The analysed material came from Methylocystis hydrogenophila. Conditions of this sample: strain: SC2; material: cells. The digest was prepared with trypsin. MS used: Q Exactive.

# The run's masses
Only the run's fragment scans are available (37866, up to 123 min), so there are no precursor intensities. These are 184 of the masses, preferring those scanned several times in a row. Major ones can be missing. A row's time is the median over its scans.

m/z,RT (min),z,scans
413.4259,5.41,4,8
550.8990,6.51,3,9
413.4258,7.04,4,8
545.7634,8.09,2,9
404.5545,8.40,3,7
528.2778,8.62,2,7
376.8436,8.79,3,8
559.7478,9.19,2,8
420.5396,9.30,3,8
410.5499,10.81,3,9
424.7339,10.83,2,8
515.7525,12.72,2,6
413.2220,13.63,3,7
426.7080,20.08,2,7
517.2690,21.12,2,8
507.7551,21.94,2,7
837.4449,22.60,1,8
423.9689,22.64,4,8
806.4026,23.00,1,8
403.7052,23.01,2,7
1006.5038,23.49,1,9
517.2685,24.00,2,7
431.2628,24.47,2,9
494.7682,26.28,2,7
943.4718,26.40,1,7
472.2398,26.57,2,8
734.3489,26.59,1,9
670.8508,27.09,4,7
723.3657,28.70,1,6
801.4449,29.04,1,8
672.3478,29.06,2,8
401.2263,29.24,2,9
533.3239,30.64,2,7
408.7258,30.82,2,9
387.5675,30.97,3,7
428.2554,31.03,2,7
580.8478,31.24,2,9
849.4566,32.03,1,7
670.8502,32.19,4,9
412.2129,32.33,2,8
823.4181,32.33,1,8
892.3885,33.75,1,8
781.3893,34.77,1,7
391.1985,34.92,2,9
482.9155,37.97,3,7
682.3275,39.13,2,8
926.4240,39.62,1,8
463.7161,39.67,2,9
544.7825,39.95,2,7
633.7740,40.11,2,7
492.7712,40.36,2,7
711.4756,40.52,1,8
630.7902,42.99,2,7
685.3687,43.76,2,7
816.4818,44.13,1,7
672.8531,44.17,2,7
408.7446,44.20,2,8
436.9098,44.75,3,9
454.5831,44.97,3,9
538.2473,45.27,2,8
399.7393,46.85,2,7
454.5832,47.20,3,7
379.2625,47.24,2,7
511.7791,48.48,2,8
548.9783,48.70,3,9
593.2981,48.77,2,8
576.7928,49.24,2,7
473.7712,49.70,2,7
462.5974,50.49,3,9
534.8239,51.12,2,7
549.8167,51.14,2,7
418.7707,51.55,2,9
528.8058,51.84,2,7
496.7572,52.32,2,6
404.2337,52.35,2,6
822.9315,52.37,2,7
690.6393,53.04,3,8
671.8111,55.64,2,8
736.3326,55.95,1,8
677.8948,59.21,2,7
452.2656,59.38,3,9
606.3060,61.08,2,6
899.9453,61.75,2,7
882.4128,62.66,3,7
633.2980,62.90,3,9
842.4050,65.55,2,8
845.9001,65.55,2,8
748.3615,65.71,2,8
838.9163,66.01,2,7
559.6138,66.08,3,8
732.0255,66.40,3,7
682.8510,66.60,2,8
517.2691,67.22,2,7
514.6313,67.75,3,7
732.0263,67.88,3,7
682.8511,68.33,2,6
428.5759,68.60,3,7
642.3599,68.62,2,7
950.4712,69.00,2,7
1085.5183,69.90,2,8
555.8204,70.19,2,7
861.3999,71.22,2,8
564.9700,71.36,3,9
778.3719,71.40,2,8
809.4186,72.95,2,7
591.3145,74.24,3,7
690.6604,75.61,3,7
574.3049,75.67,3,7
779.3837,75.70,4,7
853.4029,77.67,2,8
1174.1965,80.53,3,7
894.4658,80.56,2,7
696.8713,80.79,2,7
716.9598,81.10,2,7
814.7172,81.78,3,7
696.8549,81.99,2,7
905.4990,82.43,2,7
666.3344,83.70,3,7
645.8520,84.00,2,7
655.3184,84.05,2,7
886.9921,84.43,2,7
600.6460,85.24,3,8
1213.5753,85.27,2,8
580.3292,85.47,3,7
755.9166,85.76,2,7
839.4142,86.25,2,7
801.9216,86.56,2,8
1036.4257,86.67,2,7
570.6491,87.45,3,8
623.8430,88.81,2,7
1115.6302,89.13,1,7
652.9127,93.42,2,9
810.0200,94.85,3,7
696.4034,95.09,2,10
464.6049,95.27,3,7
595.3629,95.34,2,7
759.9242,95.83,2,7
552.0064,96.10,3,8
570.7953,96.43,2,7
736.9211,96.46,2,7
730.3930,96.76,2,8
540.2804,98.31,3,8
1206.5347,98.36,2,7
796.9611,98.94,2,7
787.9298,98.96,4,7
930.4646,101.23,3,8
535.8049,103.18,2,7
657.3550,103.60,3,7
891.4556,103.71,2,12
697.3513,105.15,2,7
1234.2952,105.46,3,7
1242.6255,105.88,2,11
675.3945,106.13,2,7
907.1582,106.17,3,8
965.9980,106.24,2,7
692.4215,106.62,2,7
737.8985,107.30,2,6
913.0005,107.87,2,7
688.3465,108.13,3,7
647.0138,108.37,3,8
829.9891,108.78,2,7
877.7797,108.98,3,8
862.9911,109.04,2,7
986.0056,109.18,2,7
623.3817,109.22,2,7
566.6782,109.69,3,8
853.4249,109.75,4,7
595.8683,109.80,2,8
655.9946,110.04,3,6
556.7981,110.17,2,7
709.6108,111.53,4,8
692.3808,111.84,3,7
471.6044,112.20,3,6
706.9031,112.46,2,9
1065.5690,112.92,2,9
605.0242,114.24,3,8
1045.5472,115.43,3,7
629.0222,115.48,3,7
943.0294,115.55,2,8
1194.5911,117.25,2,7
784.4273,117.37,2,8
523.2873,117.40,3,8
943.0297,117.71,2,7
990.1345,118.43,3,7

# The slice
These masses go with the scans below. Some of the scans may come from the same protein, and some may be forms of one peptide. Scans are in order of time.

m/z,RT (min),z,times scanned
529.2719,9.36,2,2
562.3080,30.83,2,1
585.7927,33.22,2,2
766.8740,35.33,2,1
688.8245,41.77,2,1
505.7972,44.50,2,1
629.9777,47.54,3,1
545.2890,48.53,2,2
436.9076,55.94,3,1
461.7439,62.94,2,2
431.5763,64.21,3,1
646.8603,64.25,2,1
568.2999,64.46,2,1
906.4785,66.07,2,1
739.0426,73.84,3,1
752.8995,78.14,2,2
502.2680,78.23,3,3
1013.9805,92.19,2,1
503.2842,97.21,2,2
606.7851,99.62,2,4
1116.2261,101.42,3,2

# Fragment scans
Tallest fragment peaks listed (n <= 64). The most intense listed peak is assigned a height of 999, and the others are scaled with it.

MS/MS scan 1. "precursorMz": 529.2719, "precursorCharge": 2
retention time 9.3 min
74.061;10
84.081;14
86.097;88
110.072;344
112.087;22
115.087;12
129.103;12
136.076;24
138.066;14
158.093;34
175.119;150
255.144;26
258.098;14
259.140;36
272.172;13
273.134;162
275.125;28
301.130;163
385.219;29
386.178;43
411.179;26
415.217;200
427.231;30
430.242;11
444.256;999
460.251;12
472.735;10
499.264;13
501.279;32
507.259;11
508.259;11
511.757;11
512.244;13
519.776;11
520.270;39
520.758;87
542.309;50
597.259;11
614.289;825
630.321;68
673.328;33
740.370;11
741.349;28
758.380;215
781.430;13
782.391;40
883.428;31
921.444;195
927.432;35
Annotation: 175.119 y1 +R; 444.256 y4 +PAT; 673.328 y6 +ND; 415.217 y7^2 +R; 472.735 y8^2 +D; 385.219 b3 +IDR; 499.264 b4 +N; 614.289 b5 +D; 883.428 b8 +PAT; 158.093 y1-NH3; 259.140 y2-NH3; 427.231 y4-NH3; 927.432 y8-NH3; 597.259 b5-NH3; 520.270 parent-H2O^2; 520.758 parent-NH3^2; 386.178 internal-DRN; 74.061 immonium T; 86.097 immonium L/I; 112.087 immonium R-NH3
Possible sequences: {"IDRNDPATR": "99%"}

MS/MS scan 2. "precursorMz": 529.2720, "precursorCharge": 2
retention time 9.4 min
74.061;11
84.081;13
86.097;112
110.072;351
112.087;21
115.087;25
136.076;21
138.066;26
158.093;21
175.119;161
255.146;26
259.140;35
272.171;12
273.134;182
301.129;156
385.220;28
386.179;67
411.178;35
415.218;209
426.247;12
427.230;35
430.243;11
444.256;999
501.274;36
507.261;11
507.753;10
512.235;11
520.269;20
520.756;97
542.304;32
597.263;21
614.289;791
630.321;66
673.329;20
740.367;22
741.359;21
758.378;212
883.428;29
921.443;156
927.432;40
The same precursor as scan 1 and at about the same time. Recurring here: that scan's b3, b5, b8, y1, y4, y6 and y7^2.
Annotation: 175.119 y1 +R; 444.256 y4 +PAT; 673.329 y6 +ND; 415.218 y7^2 +R; 385.220 b3 +IDR; 614.289 b5 +ND; 883.428 b8 +PAT; 158.093 y1-NH3; 259.140 y2-NH3; 426.247 y4-H2O; 427.230 y4-NH3; 927.432 y8-NH3; 597.263 b5-NH3; 520.269 parent-H2O^2; 520.756 parent-NH3^2; 386.179 internal-DRN; 74.061 immonium T; 86.097 immonium L/I; 112.087 immonium R-NH3
Possible sequences: {"IDRNDPATR": "99%"}

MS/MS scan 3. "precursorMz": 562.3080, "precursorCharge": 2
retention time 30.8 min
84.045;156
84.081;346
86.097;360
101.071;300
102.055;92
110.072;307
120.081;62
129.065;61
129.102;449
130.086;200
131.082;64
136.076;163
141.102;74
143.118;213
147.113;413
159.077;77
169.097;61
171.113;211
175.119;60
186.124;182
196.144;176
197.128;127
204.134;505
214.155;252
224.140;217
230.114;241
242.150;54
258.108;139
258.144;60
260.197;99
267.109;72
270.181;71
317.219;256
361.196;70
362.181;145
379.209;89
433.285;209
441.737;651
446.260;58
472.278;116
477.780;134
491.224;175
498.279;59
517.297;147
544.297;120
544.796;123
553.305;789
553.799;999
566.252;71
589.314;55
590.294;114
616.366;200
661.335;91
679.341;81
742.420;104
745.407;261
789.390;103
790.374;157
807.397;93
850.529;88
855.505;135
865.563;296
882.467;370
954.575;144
Annotation: 147.113 y1 +K; 204.134 y2 +G; 317.219 y3 +L; 446.260 y4 +E; 517.297 y5 +A; 616.366 y6 +V; 745.407 y7 +E; 882.467 y8 +H; 441.737 y8^2; 498.279 y9^2 +L; 242.150 b2 +QL; 379.209 b3 +H; 807.397 b7; 129.102 y1-H2O; 130.086 y1-NH3; 186.124 y2-H2O; 224.140 b2-H2O; 361.196 b3-H2O; 362.181 b3-NH3; 491.224 b4-NH3; 589.314 b5-H2O; 590.294 b5-NH3; 661.335 b6-NH3; 789.390 b7-H2O; 790.374 b7-NH3; 101.071 a1; 214.155 a2; 553.305 parent-H2O^2; 553.799 parent-NH3^2; 143.118 internal-VA-CO; 171.113 internal-VA; 267.109 internal-HE; 84.045 immonium E-H2O; 84.081 immonium K-NH3; 86.097 immonium L/I; 102.055 immonium E; 110.072 immonium H
Possible sequences: {"QLHEVAELGK": "99%"}

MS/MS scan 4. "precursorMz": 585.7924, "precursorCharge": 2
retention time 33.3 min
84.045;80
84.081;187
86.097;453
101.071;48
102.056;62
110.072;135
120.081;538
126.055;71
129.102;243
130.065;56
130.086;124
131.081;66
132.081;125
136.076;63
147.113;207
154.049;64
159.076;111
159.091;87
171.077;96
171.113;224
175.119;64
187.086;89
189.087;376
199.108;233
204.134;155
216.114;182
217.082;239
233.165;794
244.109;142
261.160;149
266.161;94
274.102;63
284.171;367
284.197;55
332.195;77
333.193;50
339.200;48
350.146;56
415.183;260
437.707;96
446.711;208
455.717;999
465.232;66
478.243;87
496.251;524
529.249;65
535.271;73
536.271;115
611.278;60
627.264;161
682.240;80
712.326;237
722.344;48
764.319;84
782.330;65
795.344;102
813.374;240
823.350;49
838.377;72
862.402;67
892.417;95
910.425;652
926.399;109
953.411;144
Annotation: 147.113 y1 +K; 284.171 y2 +H; 496.251 y4 +PD; 611.278 y5 +D; 712.326 y6 +T; 813.374 y7 +T; 910.425 y8 +P; 455.717 y8^2; 529.249 y9^2 +F; 261.160 b2 +LF; 129.102 y1-H2O; 130.086 y1-NH3; 266.161 y2-H2O; 478.243 y4-H2O; 892.417 y8-H2O; 446.711 y8-H2O^2; 233.165 a2; 171.113 internal-PT-CO; 189.087 internal-TD-CO; 199.108 internal-PT; 217.082 internal-TD; 350.146 internal-PDH; 415.183 internal-PTTD; 627.264 internal-PTTDPD; 84.081 immonium K-NH3; 86.097 immonium L/I; 110.072 immonium H; 120.081 immonium F
Possible sequences: {"LFPTTDPDHK": "99%"}

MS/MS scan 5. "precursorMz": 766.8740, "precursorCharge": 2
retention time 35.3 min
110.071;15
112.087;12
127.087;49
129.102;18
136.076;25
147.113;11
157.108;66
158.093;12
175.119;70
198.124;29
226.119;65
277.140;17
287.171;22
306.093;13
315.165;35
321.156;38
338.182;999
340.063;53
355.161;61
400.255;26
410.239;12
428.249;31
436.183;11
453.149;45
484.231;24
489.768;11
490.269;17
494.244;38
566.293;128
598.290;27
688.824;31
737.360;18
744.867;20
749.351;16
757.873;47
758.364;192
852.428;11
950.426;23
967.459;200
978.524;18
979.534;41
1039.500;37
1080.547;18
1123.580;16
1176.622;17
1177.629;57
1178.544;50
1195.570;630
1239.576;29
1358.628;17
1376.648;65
Annotation: 175.119 y1 +R; 338.182 y2 +Y; 566.293 y4 +ID; 1039.500 y9; 1239.576 y11 +AE; 1376.648 y12 +H; 688.824 y12^2; 494.244 b4; 852.428 b8; 967.459 b9 +D; 484.231 b9^2; 1080.547 b10 +I; 1195.570 b11 +D; 598.290 b11^2; 1358.628 b12 +Y; 157.108 y1-H2O; 158.093 y1-NH3; 321.156 y2-NH3; 436.183 y3-NH3; 277.140 b2-NH3; 950.426 b9-NH3; 1178.544 b11-NH3; 757.873 parent-H2O^2; 758.364 parent-NH3^2; 110.071 immonium H; 112.087 immonium R-NH3; 136.076 immonium Y
Possible sequences: {"RHAETSGLDIDYR": "99%"}

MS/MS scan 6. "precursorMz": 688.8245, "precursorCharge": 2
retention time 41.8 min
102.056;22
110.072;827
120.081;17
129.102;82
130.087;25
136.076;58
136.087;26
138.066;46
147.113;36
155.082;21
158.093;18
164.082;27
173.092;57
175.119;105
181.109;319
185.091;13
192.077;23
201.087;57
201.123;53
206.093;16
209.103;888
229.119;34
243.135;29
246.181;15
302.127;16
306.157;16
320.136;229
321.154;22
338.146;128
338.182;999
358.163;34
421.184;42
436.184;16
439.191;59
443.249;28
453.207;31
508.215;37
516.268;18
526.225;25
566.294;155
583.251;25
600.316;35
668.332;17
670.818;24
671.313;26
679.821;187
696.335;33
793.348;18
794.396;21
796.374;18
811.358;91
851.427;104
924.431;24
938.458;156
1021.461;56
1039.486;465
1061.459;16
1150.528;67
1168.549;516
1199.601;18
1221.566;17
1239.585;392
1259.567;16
Relative to scan 5, the neutral mass is about 156.10 Da lighter. Recurring here: scan 5's y1, y2, y4 and y11. Shifted by that mass: that scan's b4 to 338.146 (b3 here), b8 to 696.335 (b7 here), b9 to 811.358 (b8 here).
Annotation: 175.119 y1 +R; 338.182 y2 +Y; 453.207 y3 +D; 566.294 y4 +I; 851.427 y7 +GLD; 938.458 y8 +S; 1168.549 y10 +ET; 1239.585 y11 +A; 209.103 b2 +HA; 338.146 b3 +E; 439.191 b4 +T; 526.225 b5 +S; 583.251 b6 +G; 696.335 b7 +L; 811.358 b8 +D; 158.093 y1-NH3; 321.154 y2-NH3; 436.184 y3-NH3; 1150.528 y10-H2O; 1221.566 y11-H2O; 320.136 b3-H2O; 421.184 b4-H2O; 508.215 b5-H2O; 793.348 b8-H2O; 1021.461 b10-H2O; 181.109 a2; 668.332 a7; 679.821 parent-H2O^2; 173.092 internal-AE-CO; 201.087 internal-AE; 201.123 internal-LD-CO; 229.119 internal-LD; 102.056 immonium E; 110.072 immonium H; 136.076 immonium Y
Possible sequences: {"HAETSGLDIDYR": "99%"}

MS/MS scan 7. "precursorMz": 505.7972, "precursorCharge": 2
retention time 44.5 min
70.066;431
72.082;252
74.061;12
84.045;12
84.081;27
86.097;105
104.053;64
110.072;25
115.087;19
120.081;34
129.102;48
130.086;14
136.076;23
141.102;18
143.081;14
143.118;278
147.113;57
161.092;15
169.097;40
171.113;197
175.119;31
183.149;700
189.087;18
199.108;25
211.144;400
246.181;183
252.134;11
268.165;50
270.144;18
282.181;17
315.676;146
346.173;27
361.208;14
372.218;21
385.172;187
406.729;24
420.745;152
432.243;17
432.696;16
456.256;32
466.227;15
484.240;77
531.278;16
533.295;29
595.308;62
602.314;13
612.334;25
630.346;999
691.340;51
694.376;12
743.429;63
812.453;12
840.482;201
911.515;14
Annotation: 147.113 y1 +K; 246.181 y2 +V; 361.208 y3 +D; 432.243 y4 +A; 533.295 y5 +T; 630.346 y6 +P; 315.676 y6^2; 743.429 y7 +L; 372.218 y7^2; 840.482 y8 +P; 420.745 y8^2; 911.515 y9 +A; 171.113 b2 +VA; 268.165 b3 +P; 129.102 y1-H2O; 130.086 y1-NH3; 612.334 y6-H2O; 143.118 a2; 141.102 internal-AP-CO; 169.097 internal-AP; 183.149 internal-PL-CO; 199.108 internal-PT; 211.144 internal-PL; 252.134 internal-PTA-H2O; 270.144 internal-PTA; 282.181 internal-APL; 385.172 internal-PTAD; 484.240 internal-PTADV; 595.308 internal-PLPTAD; 70.066 immonium P; 72.082 immonium V; 74.061 immonium T; 84.081 immonium K-NH3; 86.097 immonium L/I
Possible sequences: {"VAPLPTADVK": "99%"}

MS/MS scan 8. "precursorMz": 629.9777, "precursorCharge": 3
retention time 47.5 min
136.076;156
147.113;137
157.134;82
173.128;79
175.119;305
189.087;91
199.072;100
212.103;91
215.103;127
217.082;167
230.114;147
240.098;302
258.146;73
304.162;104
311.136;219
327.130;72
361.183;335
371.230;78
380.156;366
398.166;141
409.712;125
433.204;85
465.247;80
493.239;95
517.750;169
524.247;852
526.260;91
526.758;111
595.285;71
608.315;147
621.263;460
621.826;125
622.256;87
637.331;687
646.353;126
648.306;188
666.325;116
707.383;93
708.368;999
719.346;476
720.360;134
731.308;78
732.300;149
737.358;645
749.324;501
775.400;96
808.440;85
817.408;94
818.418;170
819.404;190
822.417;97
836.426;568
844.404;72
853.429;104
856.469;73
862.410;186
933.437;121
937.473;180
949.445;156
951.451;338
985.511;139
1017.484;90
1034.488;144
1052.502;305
Annotation: 175.119 y1 +R; 304.162 y2 +E; 361.183 y3 +G; 524.247 y4 +Y; 637.331 y5 +I; 708.368 y6 +A; 937.473 y8 +TQ; 595.285 b5; 666.325 b6 +A; 737.358 b7 +A; 836.426 b8 +V; 951.451 b9 +D; 1052.502 b10 +T; 526.758 b10^2; 822.417 y15-H2O^2; 648.306 b6-H2O; 719.346 b7-H2O; 818.418 b8-H2O; 819.404 b8-NH3; 409.712 b8-H2O^2; 933.437 b9-H2O; 1034.488 b10-H2O; 517.750 b10-H2O^2; 189.087 internal-DT-CO; 199.072 internal-DT-H2O; 212.103 internal-TQ-H2O; 215.103 internal-VD; 217.082 internal-DT; 230.114 internal-TQ; 608.315 internal-PRPDAA; 136.076 immonium Y
Possible sequences: {"EPRPDAAVDTQAIYGER": "99%"}

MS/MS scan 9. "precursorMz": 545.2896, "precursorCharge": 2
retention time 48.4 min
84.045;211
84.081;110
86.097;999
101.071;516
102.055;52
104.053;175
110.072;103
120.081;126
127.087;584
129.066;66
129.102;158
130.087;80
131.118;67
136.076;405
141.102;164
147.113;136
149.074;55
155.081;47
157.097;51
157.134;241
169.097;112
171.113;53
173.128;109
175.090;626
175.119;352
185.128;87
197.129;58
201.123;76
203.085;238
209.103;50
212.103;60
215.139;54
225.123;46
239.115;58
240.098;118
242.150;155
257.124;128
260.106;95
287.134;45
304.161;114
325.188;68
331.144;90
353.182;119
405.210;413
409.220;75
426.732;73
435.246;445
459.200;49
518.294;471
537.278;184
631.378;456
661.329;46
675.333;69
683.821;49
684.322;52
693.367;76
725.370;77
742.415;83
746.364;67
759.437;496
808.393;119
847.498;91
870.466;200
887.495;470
Annotation: 175.119 y1 +R; 304.161 y2 +E; 405.210 y3 +T; 518.294 y4 +L; 631.378 y5 +L; 759.437 y6 +Q; 887.495 y7 +Q; 203.085 b2 +AM; 331.144 b3 +Q; 459.200 b4 +Q; 287.134 y2-NH3; 742.415 y6-NH3; 870.466 y7-NH3; 435.246 y7-H2O^2; 175.090 a2; 197.129 internal-LT-H2O; 215.139 internal-LT; 242.150 internal-QL; 257.124 internal-QQ; 260.106 internal-MQ; 84.045 immonium E-H2O; 86.097 immonium L/I; 101.071 immonium Q; 102.055 immonium E; 104.053 immonium M
Possible sequences: {"AMQQLLTER": "99%"}
Likely also present: APPPPGGSYDGVQSFR, 3+, precursor 544.60. Ions: 169.097 b2; 409.220 y3; 537.278 y4; 661.329 b8; 693.367 y6; 808.393 y7

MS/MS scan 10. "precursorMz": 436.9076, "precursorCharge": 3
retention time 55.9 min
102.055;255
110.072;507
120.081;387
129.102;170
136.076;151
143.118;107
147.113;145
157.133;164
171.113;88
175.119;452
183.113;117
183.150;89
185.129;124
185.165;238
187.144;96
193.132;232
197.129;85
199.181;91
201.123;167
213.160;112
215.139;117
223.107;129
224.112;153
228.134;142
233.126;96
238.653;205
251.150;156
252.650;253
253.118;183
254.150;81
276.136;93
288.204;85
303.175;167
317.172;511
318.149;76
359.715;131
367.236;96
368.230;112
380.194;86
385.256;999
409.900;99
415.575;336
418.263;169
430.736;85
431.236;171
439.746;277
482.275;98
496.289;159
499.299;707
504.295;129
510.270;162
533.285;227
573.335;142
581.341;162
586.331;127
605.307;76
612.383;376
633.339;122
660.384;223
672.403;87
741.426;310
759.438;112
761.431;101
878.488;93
Annotation: 175.119 y1 +R; 288.204 y2 +I; 385.256 y3 +P; 193.132 y3^2; 499.299 y4 +N; 612.383 y5 +I; 741.426 y6 +E; 878.488 y7 +H; 439.746 y7^2; 496.289 y8^2 +L; 581.341 y10^2 +GI; 318.149 b3 +M[Oxidation]GI; 431.236 b4 +L; 368.230 y3-NH3; 482.275 y4-NH3; 254.150 b3-CH4SO; 367.236 b4-CH4SO; 504.295 b5-CH4SO; 633.339 b6-CH4SO; 415.575 parent-CH4SO^3; 143.118 internal-GI-CO; 171.113 internal-GI; 228.134 internal-IN; 251.150 internal-LH; 380.194 internal-LHE; 102.055 immonium E; 110.072 immonium H
Possible sequences: {"M[Oxidation]GILHEINPIR": "99%"}

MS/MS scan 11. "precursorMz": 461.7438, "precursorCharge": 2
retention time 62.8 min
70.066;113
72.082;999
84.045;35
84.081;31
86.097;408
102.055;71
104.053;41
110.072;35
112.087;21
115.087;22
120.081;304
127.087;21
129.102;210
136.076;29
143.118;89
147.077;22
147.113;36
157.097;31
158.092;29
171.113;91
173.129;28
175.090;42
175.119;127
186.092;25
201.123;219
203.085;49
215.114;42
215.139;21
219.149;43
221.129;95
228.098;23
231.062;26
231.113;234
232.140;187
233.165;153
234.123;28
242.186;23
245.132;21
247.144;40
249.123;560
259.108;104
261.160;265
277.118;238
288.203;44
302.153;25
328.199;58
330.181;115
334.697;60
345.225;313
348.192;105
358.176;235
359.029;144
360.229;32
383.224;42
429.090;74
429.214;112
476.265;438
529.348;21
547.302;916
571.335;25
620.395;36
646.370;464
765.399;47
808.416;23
Annotation: 175.119 y1 +R; 232.140 y2 +G; 345.225 y3 +L; 476.265 y4 +M; 547.302 y5 +A; 646.370 y6 +V; 277.118 b2 +EF; 158.092 y1-NH3; 215.114 y2-NH3; 328.199 y3-NH3; 259.108 b2-H2O; 358.176 b3-H2O; 429.214 b4-H2O; 102.055 a1; 249.123 a2; 348.192 a3; 143.118 internal-VA-CO; 171.113 internal-VA; 175.090 internal-AM-CO; 203.085 internal-AM; 219.149 internal-FV-CO; 245.132 internal-ML; 247.144 internal-FV; 302.153 internal-VAM; 72.082 immonium V; 84.045 immonium E-H2O; 86.097 immonium L/I; 104.053 immonium M; 112.087 immonium R-NH3; 120.081 immonium F
Possible sequences: {"EFVAMLGR": "99%"}

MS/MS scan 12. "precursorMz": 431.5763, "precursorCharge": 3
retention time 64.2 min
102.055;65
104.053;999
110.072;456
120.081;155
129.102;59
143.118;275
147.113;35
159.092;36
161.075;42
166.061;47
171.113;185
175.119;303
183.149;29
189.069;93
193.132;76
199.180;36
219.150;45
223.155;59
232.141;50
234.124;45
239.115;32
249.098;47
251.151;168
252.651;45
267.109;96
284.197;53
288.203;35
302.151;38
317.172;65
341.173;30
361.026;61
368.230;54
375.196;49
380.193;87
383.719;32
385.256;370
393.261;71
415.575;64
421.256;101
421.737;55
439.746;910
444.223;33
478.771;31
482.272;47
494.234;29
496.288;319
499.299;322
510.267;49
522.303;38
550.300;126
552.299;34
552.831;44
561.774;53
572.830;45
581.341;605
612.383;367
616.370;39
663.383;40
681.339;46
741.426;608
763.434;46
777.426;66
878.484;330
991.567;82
Against scan 10, the neutral mass is about 15.99 Da lighter. The peaks in common include that scan's y3^2, y4, y5, y6, y7, y7^2, y8^2 and y10^2. Moved by the same mass: scan 10's b3 to 302.151.
Annotation: 175.119 y1 +R; 288.203 y2 +I; 385.256 y3 +P; 193.132 y3^2; 499.299 y4 +N; 612.383 y5 +I; 741.426 y6 +E; 878.484 y7 +H; 439.746 y7^2; 991.567 y8 +L; 496.288 y8^2; 552.831 y9^2 +I; 581.341 y10^2 +G; 189.069 b2 +MG; 302.151 b3 +I; 552.299 b5 +LH; 681.339 b6 +E; 341.173 b6^2; 368.230 y3-NH3; 482.272 y4-NH3; 572.830 y10-NH3^2; 161.075 a2; 143.118 internal-GI-CO; 171.113 internal-GI; 223.155 internal-LH-CO; 239.115 internal-HE-CO; 249.098 internal-HE-H2O; 251.151 internal-LH; 267.109 internal-HE; 284.197 internal-GIL; 380.193 internal-LHE; 421.256 internal-GILH; 494.234 internal-HEIN; 102.055 immonium E; 104.053 immonium M; 110.072 immonium H
Possible sequences: {"MGILHEINPIR": "99%"}

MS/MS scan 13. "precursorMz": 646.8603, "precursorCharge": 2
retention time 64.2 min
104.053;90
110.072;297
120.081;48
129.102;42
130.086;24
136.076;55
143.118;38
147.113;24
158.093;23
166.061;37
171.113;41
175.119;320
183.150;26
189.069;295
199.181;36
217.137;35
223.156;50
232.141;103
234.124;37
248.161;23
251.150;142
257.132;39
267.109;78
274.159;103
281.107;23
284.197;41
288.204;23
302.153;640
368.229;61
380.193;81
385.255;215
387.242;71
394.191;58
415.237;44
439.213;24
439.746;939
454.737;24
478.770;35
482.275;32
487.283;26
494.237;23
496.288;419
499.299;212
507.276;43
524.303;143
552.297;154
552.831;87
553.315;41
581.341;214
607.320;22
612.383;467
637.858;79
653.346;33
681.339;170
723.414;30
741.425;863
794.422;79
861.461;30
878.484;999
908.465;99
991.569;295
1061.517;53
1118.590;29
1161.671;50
The same neutral mass as scan 12, at another charge and at about the same time. The peaks in common include scan 12's y5, y6, y7, y7^2, y8, y8^2, y9^2 and y10^2.
Annotation: 175.119 y1 +R; 288.204 y2 +I; 385.255 y3 +P; 499.299 y4 +N; 612.383 y5 +I; 741.425 y6 +E; 878.484 y7 +H; 439.746 y7^2; 991.569 y8 +L; 496.288 y8^2; 552.831 y9^2 +I; 1161.671 y10 +G; 581.341 y10^2; 189.069 b2 +MG; 302.153 b3 +I; 415.237 b4 +L; 552.297 b5 +H; 681.339 b6 +E; 794.422 b7 +I; 908.465 b8 +N; 454.737 b8^2; 158.093 y1-NH3; 368.229 y3-NH3; 482.275 y4-NH3; 723.414 y6-H2O; 861.461 y7-NH3; 487.283 y8-H2O^2; 274.159 a3; 387.242 a4; 524.303 a5; 653.346 a6; 637.858 parent-H2O^2; 143.118 internal-GI-CO; 171.113 internal-GI; 223.156 internal-LH-CO; 251.150 internal-LH; 267.109 internal-HE; 284.197 internal-GIL; 380.193 internal-LHE; 494.237 internal-HEIN; 104.053 immonium M; 110.072 immonium H
Possible sequences: {"MGILHEINPIR": "99%"}

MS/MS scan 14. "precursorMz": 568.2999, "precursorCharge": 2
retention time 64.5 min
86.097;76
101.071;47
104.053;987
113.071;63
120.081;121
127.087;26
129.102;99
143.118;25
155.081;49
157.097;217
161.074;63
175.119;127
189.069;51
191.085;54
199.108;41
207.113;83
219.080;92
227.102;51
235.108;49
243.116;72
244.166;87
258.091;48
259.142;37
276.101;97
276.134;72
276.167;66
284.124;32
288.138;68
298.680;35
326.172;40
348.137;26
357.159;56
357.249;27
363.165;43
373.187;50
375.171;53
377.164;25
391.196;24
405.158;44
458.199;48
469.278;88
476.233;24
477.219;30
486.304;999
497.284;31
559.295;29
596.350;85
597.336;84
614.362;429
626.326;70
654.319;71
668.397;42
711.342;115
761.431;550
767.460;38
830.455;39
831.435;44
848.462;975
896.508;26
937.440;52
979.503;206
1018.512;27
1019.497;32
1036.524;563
Annotation: 175.119 y1 +R; 276.167 y2 +T; 486.304 y4 +PL; 614.362 y5 +Q; 761.431 y6 +F; 848.462 y7 +S; 979.503 y8 +M; 1036.524 y9 +G; 157.097 b2 +VG; 288.138 b3 +M; 375.171 b4 +S; 259.142 y2-NH3; 469.278 y4-NH3; 596.350 y5-H2O; 597.336 y5-NH3; 298.680 y5-H2O^2; 830.455 y7-H2O; 831.435 y7-NH3; 1018.512 y9-H2O; 1019.497 y9-NH3; 357.159 b4-H2O; 129.102 a2; 559.295 parent-H2O^2; 161.074 internal-GM-CO; 189.069 internal-GM; 191.085 internal-MS-CO; 207.113 internal-SF-CO; 219.080 internal-MS; 235.108 internal-SF; 258.091 internal-GMS-H2O; 276.101 internal-GMS; 276.134 internal-FQ; 363.165 internal-SFQ; 373.187 internal-FQP; 86.097 immonium L/I; 101.071 immonium Q; 104.053 immonium M; 120.081 immonium F
Possible sequences: {"VGMSFQPLTR": "99%"}

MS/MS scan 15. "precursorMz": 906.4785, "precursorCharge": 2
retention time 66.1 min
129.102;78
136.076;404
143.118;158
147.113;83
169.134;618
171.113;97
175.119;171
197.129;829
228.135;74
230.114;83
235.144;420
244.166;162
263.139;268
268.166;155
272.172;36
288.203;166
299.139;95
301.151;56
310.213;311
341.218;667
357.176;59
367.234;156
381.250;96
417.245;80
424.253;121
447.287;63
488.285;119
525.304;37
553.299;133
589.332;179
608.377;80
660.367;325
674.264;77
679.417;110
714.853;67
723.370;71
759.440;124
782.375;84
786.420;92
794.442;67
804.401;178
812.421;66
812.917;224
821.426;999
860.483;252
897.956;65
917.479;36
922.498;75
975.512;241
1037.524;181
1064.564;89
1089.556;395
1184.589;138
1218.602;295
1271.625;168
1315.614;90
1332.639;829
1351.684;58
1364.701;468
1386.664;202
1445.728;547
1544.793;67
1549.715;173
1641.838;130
Annotation: 175.119 y1 +R; 288.203 y2 +I; 417.245 y3 +E; 488.285 y4 +A; 589.332 y5 +T; 660.367 y6 +A; 759.440 y7 +V; 860.483 y8 +T; 975.512 y9 +D; 1089.556 y10 +N; 1218.602 y11 +E; 1332.639 y12 +N; 1445.728 y13 +I; 723.370 y13^2; 1544.793 y14 +V; 1641.838 y15 +P; 821.426 y15^2; 171.113 b2 +AV; 268.166 b3 +P; 367.234 b4 +V; 1315.614 y12-NH3; 714.853 y13-NH3^2; 812.421 y15-H2O^2; 812.917 y15-NH3^2; 143.118 a2; 169.134 internal-VP-CO; 197.129 internal-VP; 228.135 internal-IN; 310.213 internal-PVI; 357.176 internal-INE; 424.253 internal-PVIN; 553.299 internal-PVINE
Possible sequences: {"AVPVINENDTVATAEIR": "99%"}

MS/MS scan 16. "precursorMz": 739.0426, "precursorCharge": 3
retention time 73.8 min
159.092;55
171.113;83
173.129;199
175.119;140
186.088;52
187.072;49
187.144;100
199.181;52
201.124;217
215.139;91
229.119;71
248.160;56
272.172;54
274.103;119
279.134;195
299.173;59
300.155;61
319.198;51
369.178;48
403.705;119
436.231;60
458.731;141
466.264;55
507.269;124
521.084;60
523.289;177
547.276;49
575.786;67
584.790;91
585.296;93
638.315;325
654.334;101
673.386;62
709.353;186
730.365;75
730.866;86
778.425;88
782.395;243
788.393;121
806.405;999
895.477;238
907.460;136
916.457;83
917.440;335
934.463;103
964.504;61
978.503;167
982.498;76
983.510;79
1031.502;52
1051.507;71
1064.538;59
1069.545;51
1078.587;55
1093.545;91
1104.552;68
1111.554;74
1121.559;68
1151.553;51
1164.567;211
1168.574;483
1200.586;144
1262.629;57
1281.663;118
Annotation: 248.160 y2 +TK; 319.198 y3 +A; 466.264 y4 +F; 523.289 y5 +G; 638.315 y6 +D; 709.353 y7 +A; 806.405 y8 +P; 403.705 y8^2; 934.463 y9 +Q; 186.088 b2 +NA; 299.173 b3 +I; 436.231 b4 +H; 507.269 b5 +A; 654.334 b6 +F; 782.395 b7 +Q; 895.477 b8 +L; 1111.554 b10 +SE; 1168.574 b11 +G; 584.790 b11^2; 1281.663 b12 +I; 788.393 y8-H2O; 916.457 y9-H2O; 917.440 y9-NH3; 458.731 y9-H2O^2; 964.504 b9-H2O; 1093.545 b10-H2O; 547.276 b10-H2O^2; 1151.553 b11-NH3; 575.786 b11-H2O^2; 171.113 internal-GI; 187.072 internal-EG; 274.103 internal-SEG; 300.155 internal-EGI; 585.296 b11^2 13C
Possible sequences: {"NAIHAFQLSEGIQPADGFATK": "99%"}
Likely also present: SLLGEAEYANLAAR, 2+, precursor 739.39. Ions: 175.119 y1; 201.124 b2; 778.425 y7; 907.460 y8; 978.503 y9; 1164.567 y11

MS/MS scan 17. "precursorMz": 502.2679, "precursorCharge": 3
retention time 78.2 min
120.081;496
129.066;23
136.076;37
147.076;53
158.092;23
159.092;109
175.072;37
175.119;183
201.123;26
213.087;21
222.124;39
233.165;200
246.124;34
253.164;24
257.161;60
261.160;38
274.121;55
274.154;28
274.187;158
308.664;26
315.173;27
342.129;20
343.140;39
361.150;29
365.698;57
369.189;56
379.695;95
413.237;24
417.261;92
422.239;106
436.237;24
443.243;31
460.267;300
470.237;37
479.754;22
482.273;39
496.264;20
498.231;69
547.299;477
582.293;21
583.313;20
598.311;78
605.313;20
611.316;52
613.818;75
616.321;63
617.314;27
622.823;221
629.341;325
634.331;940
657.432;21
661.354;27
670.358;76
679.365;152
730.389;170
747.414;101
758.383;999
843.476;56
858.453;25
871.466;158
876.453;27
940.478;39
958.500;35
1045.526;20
Annotation: 175.119 y1 +R; 274.187 y2 +V; 460.267 y3 +W; 547.299 y4 +S; 274.154 y4^2; 634.331 y5 +S; 747.414 y6 +L; 876.453 y7 +E; 622.823 y10^2 +RPD; 679.365 y11^2 +I; 261.160 b2 +FI; 417.261 b3 +R; 629.341 b5 +PD; 315.173 b5^2; 758.383 b6 +E; 379.695 b6^2; 871.466 b7 +L; 436.237 b7^2; 958.500 b8 +S; 479.754 b8^2; 1045.526 b9 +S; 158.092 y1-NH3; 257.161 y2-NH3; 443.243 y3-NH3; 222.124 y3-NH3^2; 308.664 y5-H2O^2; 730.389 y6-NH3; 365.698 y6-NH3^2; 858.453 y7-H2O; 613.818 y10-H2O^2; 670.358 y11-H2O^2; 233.165 a2; 843.476 a7; 496.264 parent-H2O^3; 147.076 internal-SS-CO; 175.072 internal-SS; 201.123 internal-LS; 213.087 internal-PD; 246.124 internal-SW-CO; 274.121 internal-SW; 342.129 internal-PDE; 343.140 internal-SSW-H2O; 361.150 internal-SSW; 369.189 internal-RPD; 482.273 internal-IRPD; 498.231 internal-RPDE; 120.081 immonium F; 159.092 immonium W
Possible sequences: {"FIRPDELSSWVR": "99%"}

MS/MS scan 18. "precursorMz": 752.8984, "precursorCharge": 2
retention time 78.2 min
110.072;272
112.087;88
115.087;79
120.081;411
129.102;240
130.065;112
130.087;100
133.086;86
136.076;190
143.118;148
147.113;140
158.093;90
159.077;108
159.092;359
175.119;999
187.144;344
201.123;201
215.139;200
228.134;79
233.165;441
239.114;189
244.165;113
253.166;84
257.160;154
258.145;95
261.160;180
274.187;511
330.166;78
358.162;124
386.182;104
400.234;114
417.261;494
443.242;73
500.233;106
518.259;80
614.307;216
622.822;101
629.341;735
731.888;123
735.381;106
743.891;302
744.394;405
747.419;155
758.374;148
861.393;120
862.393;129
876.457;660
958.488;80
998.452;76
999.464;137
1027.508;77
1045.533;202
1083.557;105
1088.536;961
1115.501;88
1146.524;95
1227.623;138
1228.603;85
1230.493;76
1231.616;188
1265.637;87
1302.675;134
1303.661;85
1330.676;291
Same neutral mass as scan 17, in a different charge state and at about the same time. The peaks in common include that scan's b3, b5, b9, y1, y2, y6, y7 and y10^2.
Annotation: 175.119 y1 +R; 274.187 y2 +V; 747.419 y6; 876.457 y7 +E; 1088.536 y9 +PD; 622.822 y10^2 +R; 261.160 b2 +FI; 417.261 b3 +R; 629.341 b5 +PD; 1045.533 b9; 1231.616 b10 +W; 1330.676 b11 +V; 158.093 y1-NH3; 257.160 y2-NH3; 443.242 y3-NH3; 614.307 y10-NH3^2; 400.234 b3-NH3; 233.165 a2; 1302.675 a11; 743.891 parent-H2O^2; 201.123 internal-LS; 330.166 internal-ELS; 358.162 internal-DEL; 112.087 immonium R-NH3; 120.081 immonium F; 159.092 immonium W; 744.394 parent-H2O^2 13C
Possible sequences: {"FIRPDELSSWVR": "99%"}

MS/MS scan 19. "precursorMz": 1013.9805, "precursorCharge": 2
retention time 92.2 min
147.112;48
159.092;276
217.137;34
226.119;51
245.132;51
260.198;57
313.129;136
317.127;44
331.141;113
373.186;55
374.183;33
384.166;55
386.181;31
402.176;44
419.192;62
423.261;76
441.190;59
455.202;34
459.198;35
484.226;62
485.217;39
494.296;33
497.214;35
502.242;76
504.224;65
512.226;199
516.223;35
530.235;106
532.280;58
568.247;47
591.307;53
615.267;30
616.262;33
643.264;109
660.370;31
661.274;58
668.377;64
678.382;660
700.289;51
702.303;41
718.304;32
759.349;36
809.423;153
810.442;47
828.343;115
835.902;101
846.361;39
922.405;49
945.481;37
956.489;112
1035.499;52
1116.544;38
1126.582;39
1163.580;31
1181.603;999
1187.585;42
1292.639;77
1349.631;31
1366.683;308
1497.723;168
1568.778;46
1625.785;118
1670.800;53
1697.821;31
Annotation: 147.112 y1 +K; 260.198 y2 +L; 423.261 y3 +Y; 494.296 y4 +A; 678.382 y6 +PS; 809.423 y7 +M; 956.489 y8 +F; 1181.603 y10 +PQ; 591.307 y10^2; 1366.683 y12 +GQ; 1497.723 y13 +M; 1568.778 y14 +A; 1625.785 y15 +G; 331.141 b3 +GSW; 402.176 b4 +A; 459.198 b5 +G; 530.235 b6 +A; 661.274 b7 +M; 718.304 b8 +G; 846.361 b9 +Q; 660.370 y6-H2O; 1163.580 y10-H2O; 1292.639 y11-NH3; 313.129 b3-H2O; 384.166 b4-H2O; 441.190 b5-H2O; 512.226 b6-H2O; 643.264 b7-H2O; 700.289 b8-H2O; 828.343 b9-H2O; 374.183 a4; 502.242 a6; 226.119 internal-QP; 317.127 internal-MGQ; 373.186 internal-PQF; 386.181 internal-WAGA; 419.192 internal-PSAY; 532.280 internal-PSAYL; 159.092 immonium W
Possible sequences: {"GSWAGAMGQPQFMPSAYLK": "99%"}

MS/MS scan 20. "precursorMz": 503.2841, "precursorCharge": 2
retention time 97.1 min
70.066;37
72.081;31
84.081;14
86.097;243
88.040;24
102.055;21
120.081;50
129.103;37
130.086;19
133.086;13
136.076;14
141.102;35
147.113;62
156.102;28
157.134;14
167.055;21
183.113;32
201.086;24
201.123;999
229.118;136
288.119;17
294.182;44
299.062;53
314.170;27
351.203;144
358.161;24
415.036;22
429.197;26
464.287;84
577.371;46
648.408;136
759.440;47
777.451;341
Annotation: 147.113 y1 +K; 294.182 y2 +F; 351.203 y3 +G; 464.287 y4 +L; 577.371 y5 +L; 648.408 y6 +A; 777.451 y7 +E; 229.118 b2 +DI; 358.161 b3 +E; 429.197 b4 +A; 129.103 y1-H2O; 130.086 y1-NH3; 759.440 y7-H2O; 88.040 a1; 201.123 a2; 201.086 internal-EA; 314.170 internal-IEA; 84.081 immonium K-NH3; 86.097 immonium L/I; 102.055 immonium E; 120.081 immonium F
Possible sequences: {"DIEALLGFK": "99%"}

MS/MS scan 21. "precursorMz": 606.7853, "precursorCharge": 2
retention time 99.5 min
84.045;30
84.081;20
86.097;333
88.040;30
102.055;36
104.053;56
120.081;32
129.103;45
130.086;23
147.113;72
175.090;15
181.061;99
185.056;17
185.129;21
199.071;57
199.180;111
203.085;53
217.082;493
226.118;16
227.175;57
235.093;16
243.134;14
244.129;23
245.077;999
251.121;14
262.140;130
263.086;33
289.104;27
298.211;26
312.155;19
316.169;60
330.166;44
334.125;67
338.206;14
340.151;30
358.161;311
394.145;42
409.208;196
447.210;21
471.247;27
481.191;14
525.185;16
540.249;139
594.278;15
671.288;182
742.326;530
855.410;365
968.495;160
Annotation: 147.113 y1 +K; 262.140 y2 +D; 409.208 y3 +F; 540.249 y4 +M; 671.288 y5 +M; 742.326 y6 +A; 855.410 y7 +L; 968.495 y8 +L; 245.077 b2 +DE; 358.161 b3 +L; 471.247 b4 +L; 129.103 y1-H2O; 130.086 y1-NH3; 244.129 y2-H2O; 340.151 b3-H2O; 88.040 a1; 217.082 a2; 330.166 a3; 175.090 internal-AM-CO; 185.129 internal-LA; 199.180 internal-LL-CO; 203.085 internal-AM; 227.175 internal-LL; 235.093 internal-MM-CO; 243.134 internal-EL; 263.086 internal-MM; 298.211 internal-LLA; 316.169 internal-LAM; 334.125 internal-AMM; 394.145 internal-MFD; 447.210 internal-LAMM; 481.191 internal-AMMF; 525.185 internal-MMFD; 84.045 immonium E-H2O; 84.081 immonium K-NH3; 86.097 immonium L/I; 102.055 immonium E; 104.053 immonium M; 120.081 immonium F
Possible sequences: {"DELLAMMFDK": "99%"}

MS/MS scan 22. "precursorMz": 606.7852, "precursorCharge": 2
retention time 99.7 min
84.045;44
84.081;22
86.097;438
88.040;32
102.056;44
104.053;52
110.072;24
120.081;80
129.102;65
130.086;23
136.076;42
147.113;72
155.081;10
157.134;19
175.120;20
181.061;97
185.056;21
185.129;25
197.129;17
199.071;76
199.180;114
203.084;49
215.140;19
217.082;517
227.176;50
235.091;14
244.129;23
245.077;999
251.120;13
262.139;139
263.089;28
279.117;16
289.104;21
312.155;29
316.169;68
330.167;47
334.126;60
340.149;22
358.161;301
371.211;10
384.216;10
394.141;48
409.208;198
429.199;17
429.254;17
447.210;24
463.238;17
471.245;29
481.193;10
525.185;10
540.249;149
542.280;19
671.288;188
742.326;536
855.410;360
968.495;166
Same precursor as scan 21 and at about the same time. Shared peaks include that scan's y1, y2, y3, y4, y5, y6, y7 and y8.
Annotation: 147.113 y1 +K; 262.139 y2 +D; 409.208 y3 +F; 540.249 y4 +M; 671.288 y5 +M; 742.326 y6 +A; 855.410 y7 +L; 968.495 y8 +L; 245.077 b2 +DE; 358.161 b3 +L; 471.245 b4 +L; 542.280 b5 +A; 129.102 y1-H2O; 130.086 y1-NH3; 244.129 y2-H2O; 340.149 b3-H2O; 88.040 a1; 217.082 a2; 330.167 a3; 157.134 internal-LA-CO; 185.129 internal-LA; 199.180 internal-LL-CO; 203.084 internal-AM; 227.176 internal-LL; 251.120 internal-MF-CO; 263.089 internal-MM; 279.117 internal-MF; 316.169 internal-LAM; 334.126 internal-AMM; 394.141 internal-MFD; 429.254 internal-LLAM; 447.210 internal-LAMM; 481.193 internal-AMMF; 525.185 internal-MMFD; 84.045 immonium E-H2O; 84.081 immonium K-NH3; 86.097 immonium L/I; 102.056 immonium E; 104.053 immonium M; 120.081 immonium F
Possible sequences: {"DELLAMMFDK": "99%"}

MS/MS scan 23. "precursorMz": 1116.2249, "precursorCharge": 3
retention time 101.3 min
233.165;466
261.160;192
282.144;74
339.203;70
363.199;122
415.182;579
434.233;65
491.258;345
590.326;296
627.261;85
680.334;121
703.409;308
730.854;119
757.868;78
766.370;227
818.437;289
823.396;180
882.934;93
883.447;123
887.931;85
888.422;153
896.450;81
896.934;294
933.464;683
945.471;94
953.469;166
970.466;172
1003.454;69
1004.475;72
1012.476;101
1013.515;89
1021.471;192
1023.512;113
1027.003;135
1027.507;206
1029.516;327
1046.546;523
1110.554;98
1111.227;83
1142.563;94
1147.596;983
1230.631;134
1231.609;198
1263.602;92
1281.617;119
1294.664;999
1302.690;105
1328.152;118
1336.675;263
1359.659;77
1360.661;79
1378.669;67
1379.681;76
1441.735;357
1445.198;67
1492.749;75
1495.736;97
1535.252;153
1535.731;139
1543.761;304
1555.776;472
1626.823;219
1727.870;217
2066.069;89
Annotation: 363.199 y3 +STR; 434.233 y4 +A; 491.258 y5 +G; 590.326 y6 +V; 703.409 y7 +I; 818.437 y8 +D; 933.464 y9 +D; 1046.546 y10 +I; 1147.596 y11 +T; 1294.664 y12 +F; 1441.735 y13 +F; 1555.776 y14 +N; 1626.823 y15 +A; 1727.870 y16 +T; 2066.069 y19 +PLQ; 1230.631 y22^2 +HKE; 1336.675 y24^2 +PD; 1543.761 y28^2; 261.160 b2 +LF; 1281.617 b11; 1378.669 b12 +P; 896.450 b16^2; 953.469 b17^2 +N; 1027.003 b18^2 +F; 1492.749 b27^2; 1029.516 y10-NH3; 1328.152 y24-NH3^2; 1535.252 y28-NH3^2; 1263.602 b11-H2O; 1360.661 b12-H2O; 887.931 b16-NH3^2; 1142.563 b20-NH3^2; 233.165 a2; 1110.554 parent-NH3^3; 339.203 internal-PLQ; 415.182 internal-PTTD; 627.261 internal-PTTDPD; 1027.507 b18^2 13C; 1379.681 b12 13C
Possible sequences: {"LFPTTDPDHKEPLQTANFFTIDDIVGASTR": "99%"}

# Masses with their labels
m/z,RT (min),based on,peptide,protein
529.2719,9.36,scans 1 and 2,IDRNDPATR,Uncharacterized protein (A0ABX6EKF6)
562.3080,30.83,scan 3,QLHEVAELGK,Uncharacterized protein (A0ABX6EKF6)
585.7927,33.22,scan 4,LFPTTDPDHK,Uncharacterized protein (A0ABX6EKF6)
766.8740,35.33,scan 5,RHAETSGLDIDYR,ubiG
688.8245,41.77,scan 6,HAETSGLDIDYR,ubiG
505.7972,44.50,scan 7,VAPLPTADVK,Lytic murein transglycosylase (A0ABX6ELS0)
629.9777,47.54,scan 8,EPRPDAAVDTQAIYGER,Peptidase P60 (A0A3G8M325)
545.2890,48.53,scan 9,AMQQLLTER,Lytic murein transglycosylase (A0ABX6ELS0)
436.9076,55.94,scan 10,M[Oxidation]GILHEINPIR,ubiG
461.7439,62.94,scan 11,EFVAMLGR,ubiG
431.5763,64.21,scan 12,MGILHEINPIR,ubiG
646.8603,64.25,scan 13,MGILHEINPIR,ubiG
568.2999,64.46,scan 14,VGMSFQPLTR,ubiG
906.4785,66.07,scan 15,AVPVINENDTVATAEIR,proB
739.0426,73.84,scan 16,NAIHAFQLSEGIQPADGFATK,Lytic murein transglycosylase (A0ABX6ELS0)
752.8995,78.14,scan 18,FIRPDELSSWVR,ubiG
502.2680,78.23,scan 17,FIRPDELSSWVR,ubiG
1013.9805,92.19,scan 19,GSWAGAMGQPQFMPSAYLK,Lytic murein transglycosylase (A0ABX6ELS0)
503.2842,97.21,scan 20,DIEALLGFK,proB
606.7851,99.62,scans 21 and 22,DELLAMMFDK,Uncharacterized protein (A0ABX6EKF6)
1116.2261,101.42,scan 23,LFPTTDPDHKEPLQTANFFTIDDIVGASTR,Uncharacterized protein (A0ABX6EKF6)

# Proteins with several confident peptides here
- Scans 1, 2, 3, 4, 21, 22 and 23: 5 peptides of Uncharacterized protein (F7D13_15245, A0ABX6EKF6, Methylocystis rosea). These scans cover residues 150-179, 222-231, 263-272 and 337-345 of its 361 residues.
- Scans 5, 6, 10, 11, 12, 13, 14, 17 and 18: 6 peptides of Ubiquinone biosynthesis O-methyltransferase (ubiG, A0ABX6END4, Methylocystis rosea). These scans cover residues 34-44, 112-124, 155-162, 206-217 and 227-236 of its 256 residues.
- Scans 7, 9, 16 and 19: 4 peptides of Lytic murein transglycosylase (F7D13_13030, A0ABX6ELS0, Methylocystis rosea). These scans cover residues 188-206, 341-359 and 376-396 of its 405 residues.
- Scans 15 and 20: 2 peptides of Glutamate 5-kinase (proB, A0ABX6EM33, Methylocystis rosea). These scans cover residues 137-153 and 352-360 of its 376 residues.